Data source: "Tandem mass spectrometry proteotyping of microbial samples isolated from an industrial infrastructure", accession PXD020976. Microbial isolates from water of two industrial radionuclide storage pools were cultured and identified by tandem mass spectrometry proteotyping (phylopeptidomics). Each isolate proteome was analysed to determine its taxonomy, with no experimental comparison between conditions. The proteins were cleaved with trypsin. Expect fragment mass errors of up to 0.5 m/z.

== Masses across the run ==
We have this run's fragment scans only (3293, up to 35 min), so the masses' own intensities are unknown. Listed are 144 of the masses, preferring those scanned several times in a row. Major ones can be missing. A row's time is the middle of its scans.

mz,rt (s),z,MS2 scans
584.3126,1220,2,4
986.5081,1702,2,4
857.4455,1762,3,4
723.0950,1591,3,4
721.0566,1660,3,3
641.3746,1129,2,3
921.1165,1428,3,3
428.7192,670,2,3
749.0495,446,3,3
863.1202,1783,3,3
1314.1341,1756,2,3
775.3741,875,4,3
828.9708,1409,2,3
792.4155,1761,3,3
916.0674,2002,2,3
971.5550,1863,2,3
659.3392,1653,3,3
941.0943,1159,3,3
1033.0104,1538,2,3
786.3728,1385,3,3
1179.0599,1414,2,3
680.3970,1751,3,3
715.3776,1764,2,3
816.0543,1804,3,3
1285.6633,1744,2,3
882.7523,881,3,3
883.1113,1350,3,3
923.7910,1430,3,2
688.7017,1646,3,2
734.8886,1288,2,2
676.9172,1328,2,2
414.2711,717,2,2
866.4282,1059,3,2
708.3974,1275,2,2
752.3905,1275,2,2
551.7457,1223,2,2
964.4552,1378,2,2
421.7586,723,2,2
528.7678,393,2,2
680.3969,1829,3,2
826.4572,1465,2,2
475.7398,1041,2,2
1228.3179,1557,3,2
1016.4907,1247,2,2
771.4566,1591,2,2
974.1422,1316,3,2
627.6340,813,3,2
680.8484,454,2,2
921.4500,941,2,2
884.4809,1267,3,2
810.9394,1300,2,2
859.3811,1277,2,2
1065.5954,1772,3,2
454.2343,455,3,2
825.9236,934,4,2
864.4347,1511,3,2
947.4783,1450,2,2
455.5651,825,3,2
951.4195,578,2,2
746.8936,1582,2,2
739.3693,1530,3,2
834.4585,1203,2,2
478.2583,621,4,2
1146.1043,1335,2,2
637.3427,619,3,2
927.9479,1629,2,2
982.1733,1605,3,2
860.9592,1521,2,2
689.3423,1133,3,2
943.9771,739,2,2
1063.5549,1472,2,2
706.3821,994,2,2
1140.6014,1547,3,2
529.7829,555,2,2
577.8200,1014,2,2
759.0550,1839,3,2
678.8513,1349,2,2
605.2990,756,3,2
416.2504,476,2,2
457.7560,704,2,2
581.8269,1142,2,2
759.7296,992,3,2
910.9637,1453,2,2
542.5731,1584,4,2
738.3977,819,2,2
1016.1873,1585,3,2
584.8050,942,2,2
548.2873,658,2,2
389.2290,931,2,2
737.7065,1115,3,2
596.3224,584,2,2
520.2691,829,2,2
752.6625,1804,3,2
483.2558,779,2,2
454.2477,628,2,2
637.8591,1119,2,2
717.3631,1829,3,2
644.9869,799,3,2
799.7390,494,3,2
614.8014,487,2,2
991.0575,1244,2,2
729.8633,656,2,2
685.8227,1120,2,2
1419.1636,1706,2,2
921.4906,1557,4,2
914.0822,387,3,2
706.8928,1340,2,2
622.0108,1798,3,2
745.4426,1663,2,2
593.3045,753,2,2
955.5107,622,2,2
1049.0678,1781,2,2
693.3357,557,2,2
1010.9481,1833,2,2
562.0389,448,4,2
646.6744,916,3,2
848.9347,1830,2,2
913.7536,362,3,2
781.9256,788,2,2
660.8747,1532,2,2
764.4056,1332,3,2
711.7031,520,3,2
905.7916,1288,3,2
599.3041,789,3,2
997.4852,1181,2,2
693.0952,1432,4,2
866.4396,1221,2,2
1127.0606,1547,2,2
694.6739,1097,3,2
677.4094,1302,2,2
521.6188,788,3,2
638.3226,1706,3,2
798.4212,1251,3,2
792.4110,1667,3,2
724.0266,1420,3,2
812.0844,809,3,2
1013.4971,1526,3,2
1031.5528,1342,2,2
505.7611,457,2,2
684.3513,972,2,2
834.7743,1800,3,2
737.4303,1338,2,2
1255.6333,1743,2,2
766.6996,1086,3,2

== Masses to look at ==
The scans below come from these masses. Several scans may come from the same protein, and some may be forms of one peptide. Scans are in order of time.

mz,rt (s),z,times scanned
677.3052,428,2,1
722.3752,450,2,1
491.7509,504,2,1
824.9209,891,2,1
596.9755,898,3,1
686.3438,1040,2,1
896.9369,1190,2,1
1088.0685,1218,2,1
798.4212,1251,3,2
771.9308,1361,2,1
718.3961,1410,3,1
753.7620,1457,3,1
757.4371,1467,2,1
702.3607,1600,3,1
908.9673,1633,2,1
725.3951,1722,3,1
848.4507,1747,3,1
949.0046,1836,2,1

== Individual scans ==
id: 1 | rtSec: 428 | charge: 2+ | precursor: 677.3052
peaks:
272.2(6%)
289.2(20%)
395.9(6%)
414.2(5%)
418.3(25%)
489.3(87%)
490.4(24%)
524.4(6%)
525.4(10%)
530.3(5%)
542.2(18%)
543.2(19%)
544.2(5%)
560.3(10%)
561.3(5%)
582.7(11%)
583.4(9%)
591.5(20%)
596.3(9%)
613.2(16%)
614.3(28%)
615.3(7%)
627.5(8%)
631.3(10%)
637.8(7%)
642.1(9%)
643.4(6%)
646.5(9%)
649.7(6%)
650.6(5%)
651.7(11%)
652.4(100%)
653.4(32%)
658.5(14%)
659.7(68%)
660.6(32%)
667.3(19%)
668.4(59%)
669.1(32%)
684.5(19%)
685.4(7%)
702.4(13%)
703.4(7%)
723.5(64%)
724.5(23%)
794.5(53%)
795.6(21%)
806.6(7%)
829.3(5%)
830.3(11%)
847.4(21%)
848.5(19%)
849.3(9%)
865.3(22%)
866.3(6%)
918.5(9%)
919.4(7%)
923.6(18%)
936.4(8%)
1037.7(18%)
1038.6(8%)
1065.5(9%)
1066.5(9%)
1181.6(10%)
Peaks accounted for:
* 289.2 = y2 +NR
* 418.3 = y3 +E
* 489.3 = y4 +A
* 652.4 = y5 +Y
* 723.5 = y6 +A
* 794.5 = y7 +A
* 923.6 = y8 +E
* 1037.7 = y9 +N
* 1181.6 = y11 +GS
* 591.5 = y11^2+
* 642.1 = y12^2+ +T
* 560.3 = b6
* 631.3 = b7 +A
* 702.4 = b8 +A
* 865.3 = b9 +Y
* 936.4 = b10 +A
* 1065.5 = b11 +E
* 272.2 = y2-NH3
* 414.2 = b5-NH3
* 542.2 = b6-H2O
* 614.3 = b7-NH3
* 684.5 = b8-H2O
* 847.4 = b9-H2O
* 918.5 = b10-H2O
* 668.4 = prec-H2O^2+
* 490.4 = y4 13C
* 561.3 = b6 13C
* 615.3 = b7-NH3 13C
* 653.4 = y5 13C
* 703.4 = b8 13C
* 724.5 = y6 13C
* 795.6 = y7 13C
* 866.3 = b9 13C
* 1038.6 = y9 13C
Match: ATGSNEAAYAENR
Estimated probability: 0.99
From: Peptidoglycan-associated lipoprotein (pal, A0AA86IXR3, Limnobacter thiooxidans)

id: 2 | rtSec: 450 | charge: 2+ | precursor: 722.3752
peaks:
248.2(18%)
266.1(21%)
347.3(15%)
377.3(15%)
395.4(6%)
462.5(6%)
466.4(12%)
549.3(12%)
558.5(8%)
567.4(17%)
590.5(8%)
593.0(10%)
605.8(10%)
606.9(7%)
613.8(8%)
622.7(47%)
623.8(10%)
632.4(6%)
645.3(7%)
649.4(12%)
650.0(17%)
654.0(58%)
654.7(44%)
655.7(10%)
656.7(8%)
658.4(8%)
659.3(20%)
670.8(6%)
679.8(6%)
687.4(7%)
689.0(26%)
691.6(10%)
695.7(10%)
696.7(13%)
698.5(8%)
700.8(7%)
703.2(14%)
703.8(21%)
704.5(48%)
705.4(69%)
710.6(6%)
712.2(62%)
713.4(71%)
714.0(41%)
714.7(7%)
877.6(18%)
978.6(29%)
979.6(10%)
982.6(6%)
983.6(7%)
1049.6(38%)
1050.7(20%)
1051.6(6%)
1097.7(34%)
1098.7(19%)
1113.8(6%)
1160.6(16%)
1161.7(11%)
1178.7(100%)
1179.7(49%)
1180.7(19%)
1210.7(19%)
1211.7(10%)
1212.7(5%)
Peaks accounted for:
* 347.3 = y3 +LSK
* 462.5 = y4 +D
* 590.5 = y5 +Q
* 877.6 = y8 +SSL
* 978.6 = y9 +T
* 1049.6 = y10 +A
* 1178.7 = y11 +E
* 654.0 = y12^2+ +K
* 266.1 = b2 +HK
* 395.4 = b3 +E
* 466.4 = b4 +A
* 567.4 = b5 +T
* 982.6 = b9
* 1097.7 = b10 +D
* 1210.7 = b11 +L
* 1160.6 = y11-H2O
* 248.2 = b2-H2O
* 377.3 = b3-H2O
* 549.3 = b5-H2O
* 713.4 = prec-H2O^2+
* 979.6 = y9 13C
* 1050.7 = y10 13C
* 1098.7 = b10 13C
* 1161.7 = y11-H2O 13C
* 1179.7 = y11 13C
* 1211.7 = b11 13C
Match: HKEATSSLQDLSK
Estimated probability: 0.99
From: 2-oxoglutarate dehydrogenase E1 component (RGQ30_18660, A0AA86MET7, Limnobacter thiooxidans)

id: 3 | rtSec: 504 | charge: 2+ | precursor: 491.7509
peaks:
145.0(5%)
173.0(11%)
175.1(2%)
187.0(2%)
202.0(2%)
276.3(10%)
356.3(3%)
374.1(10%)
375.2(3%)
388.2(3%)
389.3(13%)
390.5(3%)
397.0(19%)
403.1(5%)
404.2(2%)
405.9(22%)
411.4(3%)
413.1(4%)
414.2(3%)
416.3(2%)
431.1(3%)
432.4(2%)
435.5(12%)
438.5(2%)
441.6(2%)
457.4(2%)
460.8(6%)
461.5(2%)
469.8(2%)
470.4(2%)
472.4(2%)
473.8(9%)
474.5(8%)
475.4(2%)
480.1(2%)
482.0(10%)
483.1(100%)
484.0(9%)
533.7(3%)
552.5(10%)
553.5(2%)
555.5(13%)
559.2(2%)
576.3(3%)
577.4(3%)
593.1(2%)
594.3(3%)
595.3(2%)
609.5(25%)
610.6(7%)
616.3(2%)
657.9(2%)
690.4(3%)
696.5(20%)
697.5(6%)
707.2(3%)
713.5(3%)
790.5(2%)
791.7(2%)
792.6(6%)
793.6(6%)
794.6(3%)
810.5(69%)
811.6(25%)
Peaks accounted for:
* 175.1 = y1 +R
* 276.3 = y2 +T
* 389.3 = y3 +L
* 552.5 = y4 +Y
* 609.5 = y5 +G
* 696.5 = y6 +S
* 810.5 = y7 +N
* 405.9 = y7^2+
* 594.3 = b6
* 792.6 = y7-H2O
* 793.6 = y7-NH3
* 397.0 = y7-H2O^2+
* 356.3 = b4-H2O
* 576.3 = b6-H2O
* 577.4 = b6-NH3
* 690.4 = b7-NH3
* 790.5 = b8-H2O
* 483.1 = prec-H2O^2+
* 390.5 = y3 13C
* 553.5 = y4 13C
* 595.3 = b6 13C
* 610.6 = y5 13C
* 697.5 = y6 13C
* 794.6 = y7-NH3 13C
* 811.6 = y7 13C
Match: TANSGYLTR
Estimated probability: 0.98
From: DNA-directed RNA polymerase subunit beta' (rpoC, A0AA86JHQ7, Limnobacter thiooxidans)

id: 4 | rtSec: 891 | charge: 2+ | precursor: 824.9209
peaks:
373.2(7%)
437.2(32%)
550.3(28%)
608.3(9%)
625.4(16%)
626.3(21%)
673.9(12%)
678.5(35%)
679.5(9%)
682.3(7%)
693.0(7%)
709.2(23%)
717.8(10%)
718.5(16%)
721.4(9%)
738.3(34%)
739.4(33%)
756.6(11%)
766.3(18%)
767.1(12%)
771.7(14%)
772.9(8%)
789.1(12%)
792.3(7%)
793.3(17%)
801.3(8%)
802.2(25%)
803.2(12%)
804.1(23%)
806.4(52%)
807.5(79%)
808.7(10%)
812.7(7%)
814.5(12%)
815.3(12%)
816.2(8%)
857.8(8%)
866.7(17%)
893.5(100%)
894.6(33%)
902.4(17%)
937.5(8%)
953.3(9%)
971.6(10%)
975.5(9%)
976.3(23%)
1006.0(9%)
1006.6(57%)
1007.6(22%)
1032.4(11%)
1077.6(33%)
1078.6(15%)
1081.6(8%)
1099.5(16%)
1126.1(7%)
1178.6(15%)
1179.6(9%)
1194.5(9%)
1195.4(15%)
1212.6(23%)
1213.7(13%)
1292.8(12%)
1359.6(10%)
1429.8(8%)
Peaks accounted for:
* 437.2 = y3 +M[+15.9949]DR
* 550.3 = y4 +I
* 678.5 = y5 +Q
* 806.4 = y6 +Q
* 893.5 = y7 +S
* 1006.6 = y8 +L
* 1077.6 = y9 +A
* 1178.6 = y10 +T
* 1292.8 = y11 +N
* 682.3 = y12^2+ +A
* 717.8 = y13^2+ +A
* 756.6 = b8
* 971.6 = b10 +SQ
* 1099.5 = b11 +Q
* 1212.6 = b12 +I
* 1359.6 = b13 +M[+15.9949]
* 625.4 = b7-H2O
* 626.3 = b7-NH3
* 738.3 = b8-H2O
* 1081.6 = b11-H2O
* 679.5 = y5 13C
* 894.6 = y7 13C
* 1007.6 = y8 13C
* 1078.6 = y9 13C
* 1179.6 = y10 13C
* 1213.7 = b12 13C
Match: TLAANTALSQQIM[+15.9949]DR
Estimated probability: 0.99
From: Fe(3+) ABC transporter substrate-binding protein (RGQ30_22990, A0AA86J1R9, Limnobacter thiooxidans)

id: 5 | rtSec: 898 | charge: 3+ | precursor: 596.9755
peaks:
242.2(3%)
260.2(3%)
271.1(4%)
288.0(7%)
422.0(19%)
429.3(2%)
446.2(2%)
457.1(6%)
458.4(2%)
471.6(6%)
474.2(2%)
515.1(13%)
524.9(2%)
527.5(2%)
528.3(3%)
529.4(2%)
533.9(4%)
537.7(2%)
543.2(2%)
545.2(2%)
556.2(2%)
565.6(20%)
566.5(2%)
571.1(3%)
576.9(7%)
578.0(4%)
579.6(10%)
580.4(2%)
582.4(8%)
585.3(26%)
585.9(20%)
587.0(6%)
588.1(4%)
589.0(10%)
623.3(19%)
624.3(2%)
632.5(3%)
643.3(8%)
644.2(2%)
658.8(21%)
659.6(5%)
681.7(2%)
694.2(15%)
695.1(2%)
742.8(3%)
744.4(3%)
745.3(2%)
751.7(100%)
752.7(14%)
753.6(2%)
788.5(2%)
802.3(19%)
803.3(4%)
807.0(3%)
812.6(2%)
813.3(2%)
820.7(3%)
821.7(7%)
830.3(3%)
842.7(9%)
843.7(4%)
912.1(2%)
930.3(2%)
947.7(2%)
Peaks accounted for:
* 632.5 = y5
* 842.7 = y7 +PI
* 422.0 = y7^2+
* 471.6 = y8^2+ +V
* 515.1 = y9^2+ +S
* 565.6 = y10^2+ +T
* 658.8 = y12^2+ +AD
* 694.2 = y13^2+ +A
* 751.7 = y14^2+ +D
* 802.3 = y15^2+ +T
* 288.0 = b2 +WT
* 579.6 = b11^2+
* 830.3 = b8-H2O
* 260.2 = a2
* 623.3 = y11^2+ or b12^2+
* 843.7 = y7 13C
Match: WTDAADTSVPISEIKR
Estimated probability: 0.99
From: 2-oxoglutarate dehydrogenase E1 component (RGQ30_18660, A0AA86MET7, Limnobacter thiooxidans)

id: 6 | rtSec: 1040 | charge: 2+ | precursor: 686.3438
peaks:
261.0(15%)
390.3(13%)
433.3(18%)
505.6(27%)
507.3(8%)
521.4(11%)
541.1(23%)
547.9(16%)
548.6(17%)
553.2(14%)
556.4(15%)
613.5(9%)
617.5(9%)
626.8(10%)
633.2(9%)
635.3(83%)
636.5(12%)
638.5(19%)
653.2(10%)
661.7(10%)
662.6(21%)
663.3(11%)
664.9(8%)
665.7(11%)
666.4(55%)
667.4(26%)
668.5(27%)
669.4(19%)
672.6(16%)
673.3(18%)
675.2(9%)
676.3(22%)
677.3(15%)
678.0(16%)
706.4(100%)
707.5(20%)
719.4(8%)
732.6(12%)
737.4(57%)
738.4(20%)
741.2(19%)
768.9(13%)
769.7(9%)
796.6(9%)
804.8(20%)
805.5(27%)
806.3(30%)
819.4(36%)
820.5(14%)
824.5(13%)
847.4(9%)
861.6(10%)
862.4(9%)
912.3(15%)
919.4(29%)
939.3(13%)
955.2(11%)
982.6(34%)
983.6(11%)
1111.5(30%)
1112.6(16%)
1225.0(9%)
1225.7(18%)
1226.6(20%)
Peaks accounted for:
* 433.3 = y4
* 635.3 = y6 +SD
* 706.4 = y7 +A
* 819.4 = y8 +L
* 982.6 = y9 +Y
* 1111.5 = y10 +E
* 556.4 = y10^2+
* 390.3 = b3 +FLE
* 553.2 = b4 +Y
* 666.4 = b5 +L
* 737.4 = b6 +A
* 824.5 = b7 +S
* 1225.7 = b11
* 719.4 = b6-H2O
* 638.5 = a5
* 636.5 = y6 13C
* 667.4 = b5 13C
* 707.5 = y7 13C
* 738.4 = b6 13C
* 820.5 = y8 13C
* 983.6 = y9 13C
* 1112.6 = y10 13C
Match: FLEYLASDSAQK
Estimated probability: 0.99
From: Fe(3+) ABC transporter substrate-binding protein (RGQ30_22990, A0AA86J1R9, Limnobacter thiooxidans)

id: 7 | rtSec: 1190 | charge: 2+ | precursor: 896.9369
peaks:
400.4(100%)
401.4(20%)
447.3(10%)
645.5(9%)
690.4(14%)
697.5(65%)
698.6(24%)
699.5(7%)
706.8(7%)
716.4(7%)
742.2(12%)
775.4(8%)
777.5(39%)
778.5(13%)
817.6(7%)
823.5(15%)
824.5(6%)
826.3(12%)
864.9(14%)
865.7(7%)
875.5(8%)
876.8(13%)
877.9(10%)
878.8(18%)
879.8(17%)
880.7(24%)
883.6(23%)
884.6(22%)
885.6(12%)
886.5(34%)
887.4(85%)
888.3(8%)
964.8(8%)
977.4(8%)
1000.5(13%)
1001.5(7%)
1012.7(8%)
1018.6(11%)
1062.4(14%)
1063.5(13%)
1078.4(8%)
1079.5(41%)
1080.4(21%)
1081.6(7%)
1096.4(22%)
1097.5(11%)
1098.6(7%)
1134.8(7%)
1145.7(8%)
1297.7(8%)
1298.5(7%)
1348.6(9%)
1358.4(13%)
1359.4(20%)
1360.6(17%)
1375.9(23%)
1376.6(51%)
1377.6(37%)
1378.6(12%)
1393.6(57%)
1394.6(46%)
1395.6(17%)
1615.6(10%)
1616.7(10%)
Peaks accounted for:
* 400.4 = y4
* 697.5 = y7 +PTV
* 883.6 = y8 +W
* 1012.7 = y9 +E
* 1297.7 = y12 +GNN
* 706.8 = y13^2+ +N
* 742.2 = y14^2+ +A
* 1096.4 = b9
* 1393.6 = b12 +PTV
* 1078.4 = b9-H2O
* 1079.5 = b9-NH3
* 1376.6 = b12-NH3
* 401.4 = y4 13C
* 698.6 = y7 13C
* 1080.4 = b9-NH3 13C
* 1097.5 = b9 13C
* 1298.5 = y12 13C
* 1377.6 = b12-NH3 13C
* 1394.6 = b12 13C
Match: YFANGNNEWPTVPGVK
Estimated probability: 0.90
From: Fe(3+) ABC transporter substrate-binding protein (RGQ30_22990, A0AA86J1R9, Limnobacter thiooxidans)

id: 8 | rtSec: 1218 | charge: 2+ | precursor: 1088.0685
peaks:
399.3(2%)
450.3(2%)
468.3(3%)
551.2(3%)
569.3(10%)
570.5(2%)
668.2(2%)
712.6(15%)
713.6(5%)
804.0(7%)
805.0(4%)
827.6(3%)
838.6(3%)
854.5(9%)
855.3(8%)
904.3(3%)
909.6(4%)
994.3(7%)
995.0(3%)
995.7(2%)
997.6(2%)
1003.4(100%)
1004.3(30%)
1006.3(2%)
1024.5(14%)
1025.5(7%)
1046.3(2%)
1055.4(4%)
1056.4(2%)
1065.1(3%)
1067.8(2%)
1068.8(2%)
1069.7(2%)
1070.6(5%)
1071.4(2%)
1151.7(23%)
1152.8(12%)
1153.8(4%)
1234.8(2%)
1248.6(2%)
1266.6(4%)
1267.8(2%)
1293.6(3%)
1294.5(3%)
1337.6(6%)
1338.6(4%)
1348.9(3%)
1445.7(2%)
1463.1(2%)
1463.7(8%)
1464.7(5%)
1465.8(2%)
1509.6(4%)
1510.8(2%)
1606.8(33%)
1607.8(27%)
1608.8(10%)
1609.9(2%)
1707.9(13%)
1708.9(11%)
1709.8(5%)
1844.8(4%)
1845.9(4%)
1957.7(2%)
Peaks accounted for:
* 712.6 = y7
* 827.6 = y8 +D
* 1151.7 = y11 +PLN
* 1266.6 = y12 +D
* 1337.6 = y13 +A
* 1606.8 = y16 +PGD
* 804.0 = y16^2+
* 1707.9 = y17 +T
* 854.5 = y17^2+
* 904.3 = y18^2+ +V
* 1003.4 = y20^2+ +PT
* 468.3 = b5
* 569.3 = b6 +T
* 838.6 = b9 +PGD
* 909.6 = b10 +A
* 1024.5 = b11 +D
* 1463.7 = b15
* 1248.6 = y12-H2O
* 450.3 = b5-H2O
* 551.2 = b6-H2O
* 1006.3 = b11-H2O
* 1445.7 = b15-H2O
* 570.5 = b6 13C
* 713.6 = y7 13C
* 1025.5 = b11 13C
* 1152.8 = y11 13C
* 1267.8 = y12 13C
* 1338.6 = y13 13C
* 1464.7 = b15 13C
* 1607.8 = y16 13C
* 1708.9 = y17 13C
Match: AVPTVTPGDADPLNDPQGVLAK
Estimated probability: 0.99
From: Peptidoglycan-associated lipoprotein (pal, A0AA86IXR3, Limnobacter thiooxidans)

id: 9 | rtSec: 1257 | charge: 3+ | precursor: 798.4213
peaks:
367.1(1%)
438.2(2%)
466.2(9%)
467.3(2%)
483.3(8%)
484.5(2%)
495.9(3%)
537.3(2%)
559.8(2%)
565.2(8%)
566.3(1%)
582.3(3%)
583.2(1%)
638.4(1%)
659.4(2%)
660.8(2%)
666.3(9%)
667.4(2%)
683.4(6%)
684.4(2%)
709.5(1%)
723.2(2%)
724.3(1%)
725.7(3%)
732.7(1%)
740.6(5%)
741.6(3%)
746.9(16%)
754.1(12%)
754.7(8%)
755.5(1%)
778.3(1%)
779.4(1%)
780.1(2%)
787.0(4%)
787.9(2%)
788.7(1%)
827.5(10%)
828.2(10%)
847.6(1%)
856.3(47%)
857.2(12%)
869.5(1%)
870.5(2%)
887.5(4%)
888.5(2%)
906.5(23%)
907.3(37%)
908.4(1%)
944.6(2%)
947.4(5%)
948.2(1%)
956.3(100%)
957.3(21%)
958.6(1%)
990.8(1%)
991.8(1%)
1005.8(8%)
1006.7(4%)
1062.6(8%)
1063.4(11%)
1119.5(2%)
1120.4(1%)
Peaks accounted for: nothing assigned
Match: no reliable match

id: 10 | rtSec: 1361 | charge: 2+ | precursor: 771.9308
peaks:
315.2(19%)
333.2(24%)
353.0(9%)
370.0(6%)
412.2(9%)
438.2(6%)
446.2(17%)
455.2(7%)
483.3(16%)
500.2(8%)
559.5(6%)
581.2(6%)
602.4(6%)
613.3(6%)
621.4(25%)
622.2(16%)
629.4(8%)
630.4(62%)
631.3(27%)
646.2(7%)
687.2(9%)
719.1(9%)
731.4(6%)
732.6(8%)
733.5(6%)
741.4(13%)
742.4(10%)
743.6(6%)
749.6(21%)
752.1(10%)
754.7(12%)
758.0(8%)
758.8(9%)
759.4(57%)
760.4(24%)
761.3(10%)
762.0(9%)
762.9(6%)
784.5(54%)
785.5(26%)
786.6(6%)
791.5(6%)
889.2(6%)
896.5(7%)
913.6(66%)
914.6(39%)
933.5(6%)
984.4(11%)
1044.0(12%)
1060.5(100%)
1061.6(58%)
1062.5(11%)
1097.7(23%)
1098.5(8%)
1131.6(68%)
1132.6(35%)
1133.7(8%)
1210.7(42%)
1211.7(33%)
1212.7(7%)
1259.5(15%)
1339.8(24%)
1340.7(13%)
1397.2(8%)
Peaks accounted for: nothing assigned
Match: not identified

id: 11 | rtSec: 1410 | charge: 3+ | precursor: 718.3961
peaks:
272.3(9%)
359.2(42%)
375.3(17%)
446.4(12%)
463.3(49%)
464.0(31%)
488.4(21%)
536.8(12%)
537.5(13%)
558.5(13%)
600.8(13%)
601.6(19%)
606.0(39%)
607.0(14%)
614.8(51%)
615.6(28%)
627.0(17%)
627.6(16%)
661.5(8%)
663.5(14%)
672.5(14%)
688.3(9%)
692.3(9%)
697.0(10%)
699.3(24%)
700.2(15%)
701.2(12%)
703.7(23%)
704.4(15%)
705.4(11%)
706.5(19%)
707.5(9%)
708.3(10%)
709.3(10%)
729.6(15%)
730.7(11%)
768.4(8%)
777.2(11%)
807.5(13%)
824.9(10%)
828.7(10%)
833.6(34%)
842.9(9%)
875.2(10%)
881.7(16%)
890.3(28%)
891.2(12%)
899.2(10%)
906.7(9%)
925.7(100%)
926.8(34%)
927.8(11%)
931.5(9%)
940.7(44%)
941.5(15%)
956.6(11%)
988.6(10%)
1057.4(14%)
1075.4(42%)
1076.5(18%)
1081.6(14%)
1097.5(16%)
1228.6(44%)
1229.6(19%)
Peaks accounted for:
* 375.3 = y3 +TVR
* 488.4 = y4 +I
* 601.6 = y5 +L
* 672.5 = y6 +A
* 729.6 = y7 +G
* 828.7 = y8 +V
* 925.7 = y9 +P
* 463.3 = y9^2+
* 536.8 = y10^2+ +F
* 956.6 = y18^2+
* 1081.6 = b11
* 1228.6 = b12 +F
* 614.8 = b12^2+
* 663.5 = b13^2+ +P
* 777.2 = b16^2+ +VGA
* 833.6 = b17^2+ +L
* 890.3 = b18^2+ +I
* 940.7 = b19^2+ +T
* 606.0 = b12-H2O^2+
* 926.8 = y9 13C
* 1229.6 = b12 13C
Match: IAGSDHSVNISFPVGALITVR
Estimated probability: 0.99
From: DNA-directed RNA polymerase subunit beta' (rpoC, A0AA86JHQ7, Limnobacter thiooxidans)

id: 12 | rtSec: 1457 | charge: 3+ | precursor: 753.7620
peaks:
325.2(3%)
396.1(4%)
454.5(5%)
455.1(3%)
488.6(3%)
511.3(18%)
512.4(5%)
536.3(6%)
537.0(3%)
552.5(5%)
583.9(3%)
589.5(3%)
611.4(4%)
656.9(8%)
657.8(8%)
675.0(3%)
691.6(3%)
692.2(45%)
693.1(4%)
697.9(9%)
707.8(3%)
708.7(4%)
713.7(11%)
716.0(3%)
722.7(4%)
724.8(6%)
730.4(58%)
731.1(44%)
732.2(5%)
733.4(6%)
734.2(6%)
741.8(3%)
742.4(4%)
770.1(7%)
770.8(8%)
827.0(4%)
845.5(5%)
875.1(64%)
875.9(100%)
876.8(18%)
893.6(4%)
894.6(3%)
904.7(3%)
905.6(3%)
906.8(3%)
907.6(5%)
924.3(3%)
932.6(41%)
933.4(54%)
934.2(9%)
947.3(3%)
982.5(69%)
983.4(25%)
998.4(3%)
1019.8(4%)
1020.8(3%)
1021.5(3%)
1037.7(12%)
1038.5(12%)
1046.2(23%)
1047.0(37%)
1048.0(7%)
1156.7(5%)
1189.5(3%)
Peaks accounted for:
* 730.4 = y6
* 845.5 = y7 +D
* 1156.7 = y10 +PVD
* 656.9 = y11^2+ +R
* 713.7 = y12^2+ +L
* 770.1 = y13^2+ +L
* 875.1 = y15^2+ +PI
* 932.6 = y16^2+ +D
* 982.5 = y17^2+ +V
* 1046.2 = y18^2+ +Q
* 697.9 = y18^3+
* 396.1 = b4
* 511.3 = b5 +D
* 552.5 = b10^2+
* 512.4 = b5 13C
Match: APQVDPILLRPVDDLELTVR
Estimated probability: 0.98
From: DNA-directed RNA polymerase subunit alpha (rpoA, A0AA86J8X8, Limnobacter thiooxidans)

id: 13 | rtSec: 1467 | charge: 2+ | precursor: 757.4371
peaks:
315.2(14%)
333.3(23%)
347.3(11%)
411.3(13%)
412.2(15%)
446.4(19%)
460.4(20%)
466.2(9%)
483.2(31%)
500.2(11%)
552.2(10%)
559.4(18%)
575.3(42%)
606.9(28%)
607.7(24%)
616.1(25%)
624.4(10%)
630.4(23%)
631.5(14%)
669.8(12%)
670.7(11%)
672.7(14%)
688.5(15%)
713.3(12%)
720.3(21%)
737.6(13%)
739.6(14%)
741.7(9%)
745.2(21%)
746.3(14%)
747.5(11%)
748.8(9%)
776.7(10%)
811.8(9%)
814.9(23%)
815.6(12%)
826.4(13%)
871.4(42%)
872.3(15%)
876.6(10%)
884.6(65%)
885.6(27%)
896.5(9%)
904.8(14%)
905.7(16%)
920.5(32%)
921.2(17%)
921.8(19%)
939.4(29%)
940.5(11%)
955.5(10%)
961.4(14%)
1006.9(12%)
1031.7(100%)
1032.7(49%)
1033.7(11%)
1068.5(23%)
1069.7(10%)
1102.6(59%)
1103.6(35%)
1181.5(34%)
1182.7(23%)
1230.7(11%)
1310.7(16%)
Peaks accounted for:
* 333.3 = y3 +EGK
* 446.4 = y4 +I
* 559.4 = y5 +L
* 884.6 = y8 +EPV
* 1031.7 = y9 +F
* 1102.6 = y10 +A
* 1230.7 = y11 +Q
* 616.1 = y11^2+
* 672.7 = y12^2+ +I
* 412.2 = b4
* 483.2 = b5 +A
* 630.4 = b6 +F
* 955.5 = b9 +EPV
* 1310.7 = b12 +LIE
* 315.2 = y3-H2O
* 885.6 = y8 13C
* 1032.7 = y9 13C
* 1103.6 = y10 13C
Match: LGIQAFEPVLIEGK
Estimated probability: 0.95
From: DNA-directed RNA polymerase subunit beta' (rpoC, A0AA86JHQ7, Limnobacter thiooxidans)

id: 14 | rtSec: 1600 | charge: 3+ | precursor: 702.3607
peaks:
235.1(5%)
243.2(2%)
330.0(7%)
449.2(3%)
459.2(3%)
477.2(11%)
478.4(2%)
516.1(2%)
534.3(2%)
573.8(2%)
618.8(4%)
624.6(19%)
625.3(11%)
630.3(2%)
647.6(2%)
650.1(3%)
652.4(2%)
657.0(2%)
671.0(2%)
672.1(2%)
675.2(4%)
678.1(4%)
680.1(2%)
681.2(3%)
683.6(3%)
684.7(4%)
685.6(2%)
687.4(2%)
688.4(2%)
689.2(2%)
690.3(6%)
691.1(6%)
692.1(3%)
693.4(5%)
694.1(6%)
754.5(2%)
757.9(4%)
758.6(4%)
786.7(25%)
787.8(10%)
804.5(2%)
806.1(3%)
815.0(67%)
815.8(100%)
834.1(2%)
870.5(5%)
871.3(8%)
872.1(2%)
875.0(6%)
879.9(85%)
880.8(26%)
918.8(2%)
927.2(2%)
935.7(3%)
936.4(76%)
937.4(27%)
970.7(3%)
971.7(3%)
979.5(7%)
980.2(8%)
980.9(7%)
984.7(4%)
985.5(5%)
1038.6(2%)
Peaks accounted for:
* 1038.6 = y9
* 693.4 = y12^2+ +SFI
* 757.9 = y13^2+ +E
* 815.0 = y15^2+ +GG
* 879.9 = y16^2+ +E
* 936.4 = y17^2+ +L
* 624.6 = y17^3+
* 979.5 = y18^2+ +S
* 235.1 = b2 +FS
* 477.2 = b4 +LE
* 459.2 = b4-H2O
* 786.7 = y14^2+ or b15-H2O^2+
Match: FSLEGGESFIASLDHVIQR
Estimated probability: 0.99
From: 2-oxoglutarate dehydrogenase E1 component (RGQ30_18660, A0AA86MET7, Limnobacter thiooxidans)

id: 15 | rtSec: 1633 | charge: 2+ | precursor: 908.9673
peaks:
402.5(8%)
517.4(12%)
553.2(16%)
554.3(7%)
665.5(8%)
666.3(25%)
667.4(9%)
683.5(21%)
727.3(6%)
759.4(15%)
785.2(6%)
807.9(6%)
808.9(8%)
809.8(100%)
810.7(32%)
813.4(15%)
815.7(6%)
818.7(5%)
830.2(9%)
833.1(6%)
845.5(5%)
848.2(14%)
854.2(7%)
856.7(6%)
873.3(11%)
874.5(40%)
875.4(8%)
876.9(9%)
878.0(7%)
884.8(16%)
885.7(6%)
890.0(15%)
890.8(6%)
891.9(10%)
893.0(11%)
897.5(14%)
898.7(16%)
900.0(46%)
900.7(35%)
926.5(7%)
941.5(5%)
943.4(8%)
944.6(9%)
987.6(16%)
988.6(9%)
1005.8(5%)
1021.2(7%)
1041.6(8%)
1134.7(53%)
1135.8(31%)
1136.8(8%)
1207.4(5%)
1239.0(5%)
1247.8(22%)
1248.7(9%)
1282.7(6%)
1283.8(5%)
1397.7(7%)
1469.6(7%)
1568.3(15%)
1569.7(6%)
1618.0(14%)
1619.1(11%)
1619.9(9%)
Peaks accounted for:
* 402.5 = y4
* 517.4 = y5 +D
* 759.4 = y7 +EI
* 874.5 = y8 +D
* 987.6 = y9 +I
* 1134.7 = y10 +F
* 1247.8 = y11 +I
* 1618.0 = y14 +PC[+57.0215]I
* 809.8 = y14^2+
* 683.5 = b6
* 665.5 = b6-H2O
* 813.4 = b7-NH3
* 926.5 = b8-NH3
* 1041.6 = b9-NH3
* 1282.7 = b11-H2O
* 1397.7 = b12-H2O
* 900.0 = prec-H2O^2+
* 875.4 = y8 13C
* 988.6 = y9 13C
* 1135.8 = y10 13C
* 1248.7 = y11 13C
* 1619.1 = y14 13C
Match: QAPC[+57.0215]IIFIDEIDAVGR
Estimated probability: 0.99
From: ATP-dependent zinc metalloprotease FtsH (ftsH, A0AA86MEC5, Limnobacter thiooxidans)

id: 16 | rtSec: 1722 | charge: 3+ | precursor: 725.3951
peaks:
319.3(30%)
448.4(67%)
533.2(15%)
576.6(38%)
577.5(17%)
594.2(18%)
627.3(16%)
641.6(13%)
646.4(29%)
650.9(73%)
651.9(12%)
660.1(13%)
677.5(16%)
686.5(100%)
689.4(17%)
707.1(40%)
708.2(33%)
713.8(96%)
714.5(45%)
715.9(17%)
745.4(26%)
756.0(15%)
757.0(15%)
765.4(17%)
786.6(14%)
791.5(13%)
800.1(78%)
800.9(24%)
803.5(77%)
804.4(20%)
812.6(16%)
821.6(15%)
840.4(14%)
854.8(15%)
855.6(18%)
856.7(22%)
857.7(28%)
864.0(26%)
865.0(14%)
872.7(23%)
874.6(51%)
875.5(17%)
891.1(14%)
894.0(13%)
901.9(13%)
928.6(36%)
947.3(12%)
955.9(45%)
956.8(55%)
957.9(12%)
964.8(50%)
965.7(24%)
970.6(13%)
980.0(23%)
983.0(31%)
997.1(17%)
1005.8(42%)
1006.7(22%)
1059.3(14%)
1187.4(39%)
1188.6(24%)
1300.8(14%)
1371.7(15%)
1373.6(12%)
Peaks accounted for:
* 319.3 = y3 +TAK
* 448.4 = y4 +E
* 576.6 = y5 +Q
* 689.4 = y6 +L
* 803.5 = y7 +N
* 765.4 = y14^2+
* 821.6 = y15^2+ +L
* 964.8 = y18^2+ +NTA
* 533.2 = b5
* 646.4 = b6 +L
* 745.4 = b7 +V
* 1371.7 = b13
* 686.5 = b13^2+
* 800.1 = b15^2+ +NL
* 864.0 = b16^2+ +Q
* 928.6 = b17^2+ +E
* 756.0 = y14-H2O^2+
* 812.6 = y15-H2O^2+
* 677.5 = b13-H2O^2+
* 1005.8 = b19-H2O^2+
* 650.9 = y12^2+ or b12^2+
* 874.6 = y8 or b8
* 1300.8 = y12 or b12
* 577.5 = y5 13C
* 804.4 = y7 13C
Match: VFNTALVEALELANLQETAK
Estimated probability: 0.99
From: Succinate dehydrogenase flavoprotein subunit (sdhA, A0AA86J2A2, Limnobacter thiooxidans)

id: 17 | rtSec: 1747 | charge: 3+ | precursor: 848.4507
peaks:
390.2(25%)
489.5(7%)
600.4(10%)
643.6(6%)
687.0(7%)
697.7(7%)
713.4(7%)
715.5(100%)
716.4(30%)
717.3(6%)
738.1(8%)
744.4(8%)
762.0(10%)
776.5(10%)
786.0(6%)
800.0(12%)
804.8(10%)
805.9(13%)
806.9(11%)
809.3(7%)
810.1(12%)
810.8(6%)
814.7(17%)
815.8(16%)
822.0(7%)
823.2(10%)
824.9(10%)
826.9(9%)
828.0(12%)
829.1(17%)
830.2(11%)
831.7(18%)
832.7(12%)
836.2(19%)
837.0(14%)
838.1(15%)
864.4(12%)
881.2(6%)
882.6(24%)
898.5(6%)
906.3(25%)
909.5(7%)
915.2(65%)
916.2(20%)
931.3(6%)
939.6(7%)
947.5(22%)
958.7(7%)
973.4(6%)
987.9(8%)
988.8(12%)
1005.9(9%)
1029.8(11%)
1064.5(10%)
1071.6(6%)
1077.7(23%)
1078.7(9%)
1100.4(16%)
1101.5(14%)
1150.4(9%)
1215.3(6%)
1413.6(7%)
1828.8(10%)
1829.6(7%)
Peaks accounted for:
* 390.2 = y3 +SQR
* 489.5 = y4 +V
* 715.5 = y6 +PE
* 687.0 = y12^2+
* 831.7 = y15^2+ +FAA
* 881.2 = y16^2+ +V
* 882.6 = b8
* 1029.8 = b9 +F
* 1828.8 = b17
* 1077.7 = b20^2+ +PEV
* 600.4 = y5-H2O
* 898.5 = y8-NH3
* 713.4 = y13-H2O^2+
* 864.4 = b8-H2O
* 805.9 = b15-H2O^2+
* 906.3 = b17-H2O^2+
* 915.2 = b17^2+ or y8
* 1100.4 = b10 or y20-H2O^2+
* 716.4 = y6 13C
* 1829.6 = b17 13C
Match: ILVEQLSVFAALENTAEPEVSQR
Estimated probability: 0.99
From: DNA-directed RNA polymerase subunit alpha (rpoA, A0AA86J8X8, Limnobacter thiooxidans)

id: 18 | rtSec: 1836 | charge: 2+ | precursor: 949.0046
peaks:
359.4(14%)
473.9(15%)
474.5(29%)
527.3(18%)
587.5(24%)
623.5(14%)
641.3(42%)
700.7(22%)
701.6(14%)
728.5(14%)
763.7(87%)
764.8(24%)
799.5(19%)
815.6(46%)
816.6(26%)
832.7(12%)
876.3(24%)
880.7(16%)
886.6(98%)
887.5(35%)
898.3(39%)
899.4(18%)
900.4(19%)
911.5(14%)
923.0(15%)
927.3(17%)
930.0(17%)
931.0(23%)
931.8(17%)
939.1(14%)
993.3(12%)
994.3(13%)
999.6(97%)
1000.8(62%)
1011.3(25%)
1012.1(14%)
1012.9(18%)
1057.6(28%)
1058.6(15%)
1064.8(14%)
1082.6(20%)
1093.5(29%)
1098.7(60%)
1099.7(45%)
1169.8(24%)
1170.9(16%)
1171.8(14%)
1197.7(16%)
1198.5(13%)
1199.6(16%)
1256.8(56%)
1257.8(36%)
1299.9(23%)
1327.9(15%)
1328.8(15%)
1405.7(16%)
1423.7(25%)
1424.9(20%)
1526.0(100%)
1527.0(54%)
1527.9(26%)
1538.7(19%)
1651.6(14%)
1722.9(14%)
Peaks accounted for:
* 359.4 = y3 +LAR
* 1098.7 = y10
* 1197.7 = y11 +V
* 700.7 = b5
* 799.5 = b6 +V
* 1538.7 = b13
* 1722.9 = b15 +LA
* 1064.8 = b9-NH3
* 587.5 = y5 or b4
* 1099.7 = y10 13C
* 1198.5 = y11 13C
Match: EWRDIVNPATQEVLAR
Estimated probability: 0.35
From: methylmalonate-semialdehyde dehydrogenase (CoA acylating) (mmsA, A0A7X2L9V6, Ralstonia pickettii), if the peptide is right

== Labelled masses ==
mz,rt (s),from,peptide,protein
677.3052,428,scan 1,ATGSNEAAYAENR,pal
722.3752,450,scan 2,HKEATSSLQDLSK,2-oxoglutarate dehydrogenase E1 component (A0AA86MET7)
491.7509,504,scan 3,TANSGYLTR,rpoC
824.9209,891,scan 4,TLAANTALSQQIM[+15.9949]DR,Fe(3+) ABC transporter substrate-binding protein (A0AA86J1R9)
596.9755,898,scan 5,WTDAADTSVPISEIKR,2-oxoglutarate dehydrogenase E1 component (A0AA86MET7)
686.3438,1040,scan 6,FLEYLASDSAQK,Fe(3+) ABC transporter substrate-binding protein (A0AA86J1R9)
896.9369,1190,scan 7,YFANGNNEWPTVPGVK,Fe(3+) ABC transporter substrate-binding protein (A0AA86J1R9)
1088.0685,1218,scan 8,AVPTVTPGDADPLNDPQGVLAK,pal
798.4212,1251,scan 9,unknown,-
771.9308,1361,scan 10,unknown,-
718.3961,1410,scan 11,IAGSDHSVNISFPVGALITVR,rpoC
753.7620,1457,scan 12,APQVDPILLRPVDDLELTVR,rpoA
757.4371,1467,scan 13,LGIQAFEPVLIEGK,rpoC
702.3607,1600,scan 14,FSLEGGESFIASLDHVIQR,2-oxoglutarate dehydrogenase E1 component (A0AA86MET7)
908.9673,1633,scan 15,QAPC[+57.0215]IIFIDEIDAVGR,ftsH
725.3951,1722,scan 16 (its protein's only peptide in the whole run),VFNTALVEALELANLQETAK,sdhA (rests on one peptide)
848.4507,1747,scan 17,ILVEQLSVFAALENTAEPEVSQR,rpoA
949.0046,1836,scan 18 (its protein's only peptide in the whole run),EWRDIVNPATQEVLAR (only a guess),"mmsA, if the peptide is right (rests on one peptide)"

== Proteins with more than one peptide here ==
- Scans 1 and 8: 2 peptides of Peptidoglycan-associated lipoprotein (pal, A0AA86IXR3, Limnobacter thiooxidans). These scans cover residues 44-65 and 152-164 of its 171 residues.
- Scans 2, 5 and 14: 3 peptides of 2-oxoglutarate dehydrogenase E1 component (RGQ30_18660, A0AA86MET7, Limnobacter thiooxidans). These scans cover residues 232-250, 549-564 and 796-808 of its 952 residues.
- Scans 3, 11 and 13: 3 peptides of DNA-directed RNA polymerase subunit beta' (rpoC, A0AA86JHQ7, Limnobacter thiooxidans). These scans cover residues 432-445, 791-799 and 1092-1112 of its 1409 residues.
- Scans 4, 6 and 7: 3 peptides of Fe(3+) ABC transporter substrate-binding protein (RGQ30_22990, A0AA86J1R9, Limnobacter thiooxidans). These scans cover residues 257-284 and 305-319 of its 323 residues.
- Scans 12 and 17: 2 peptides of DNA-directed RNA polymerase subunit alpha (rpoA, A0AA86J8X8, Limnobacter thiooxidans). These scans cover residues 220-262 of its 326 residues.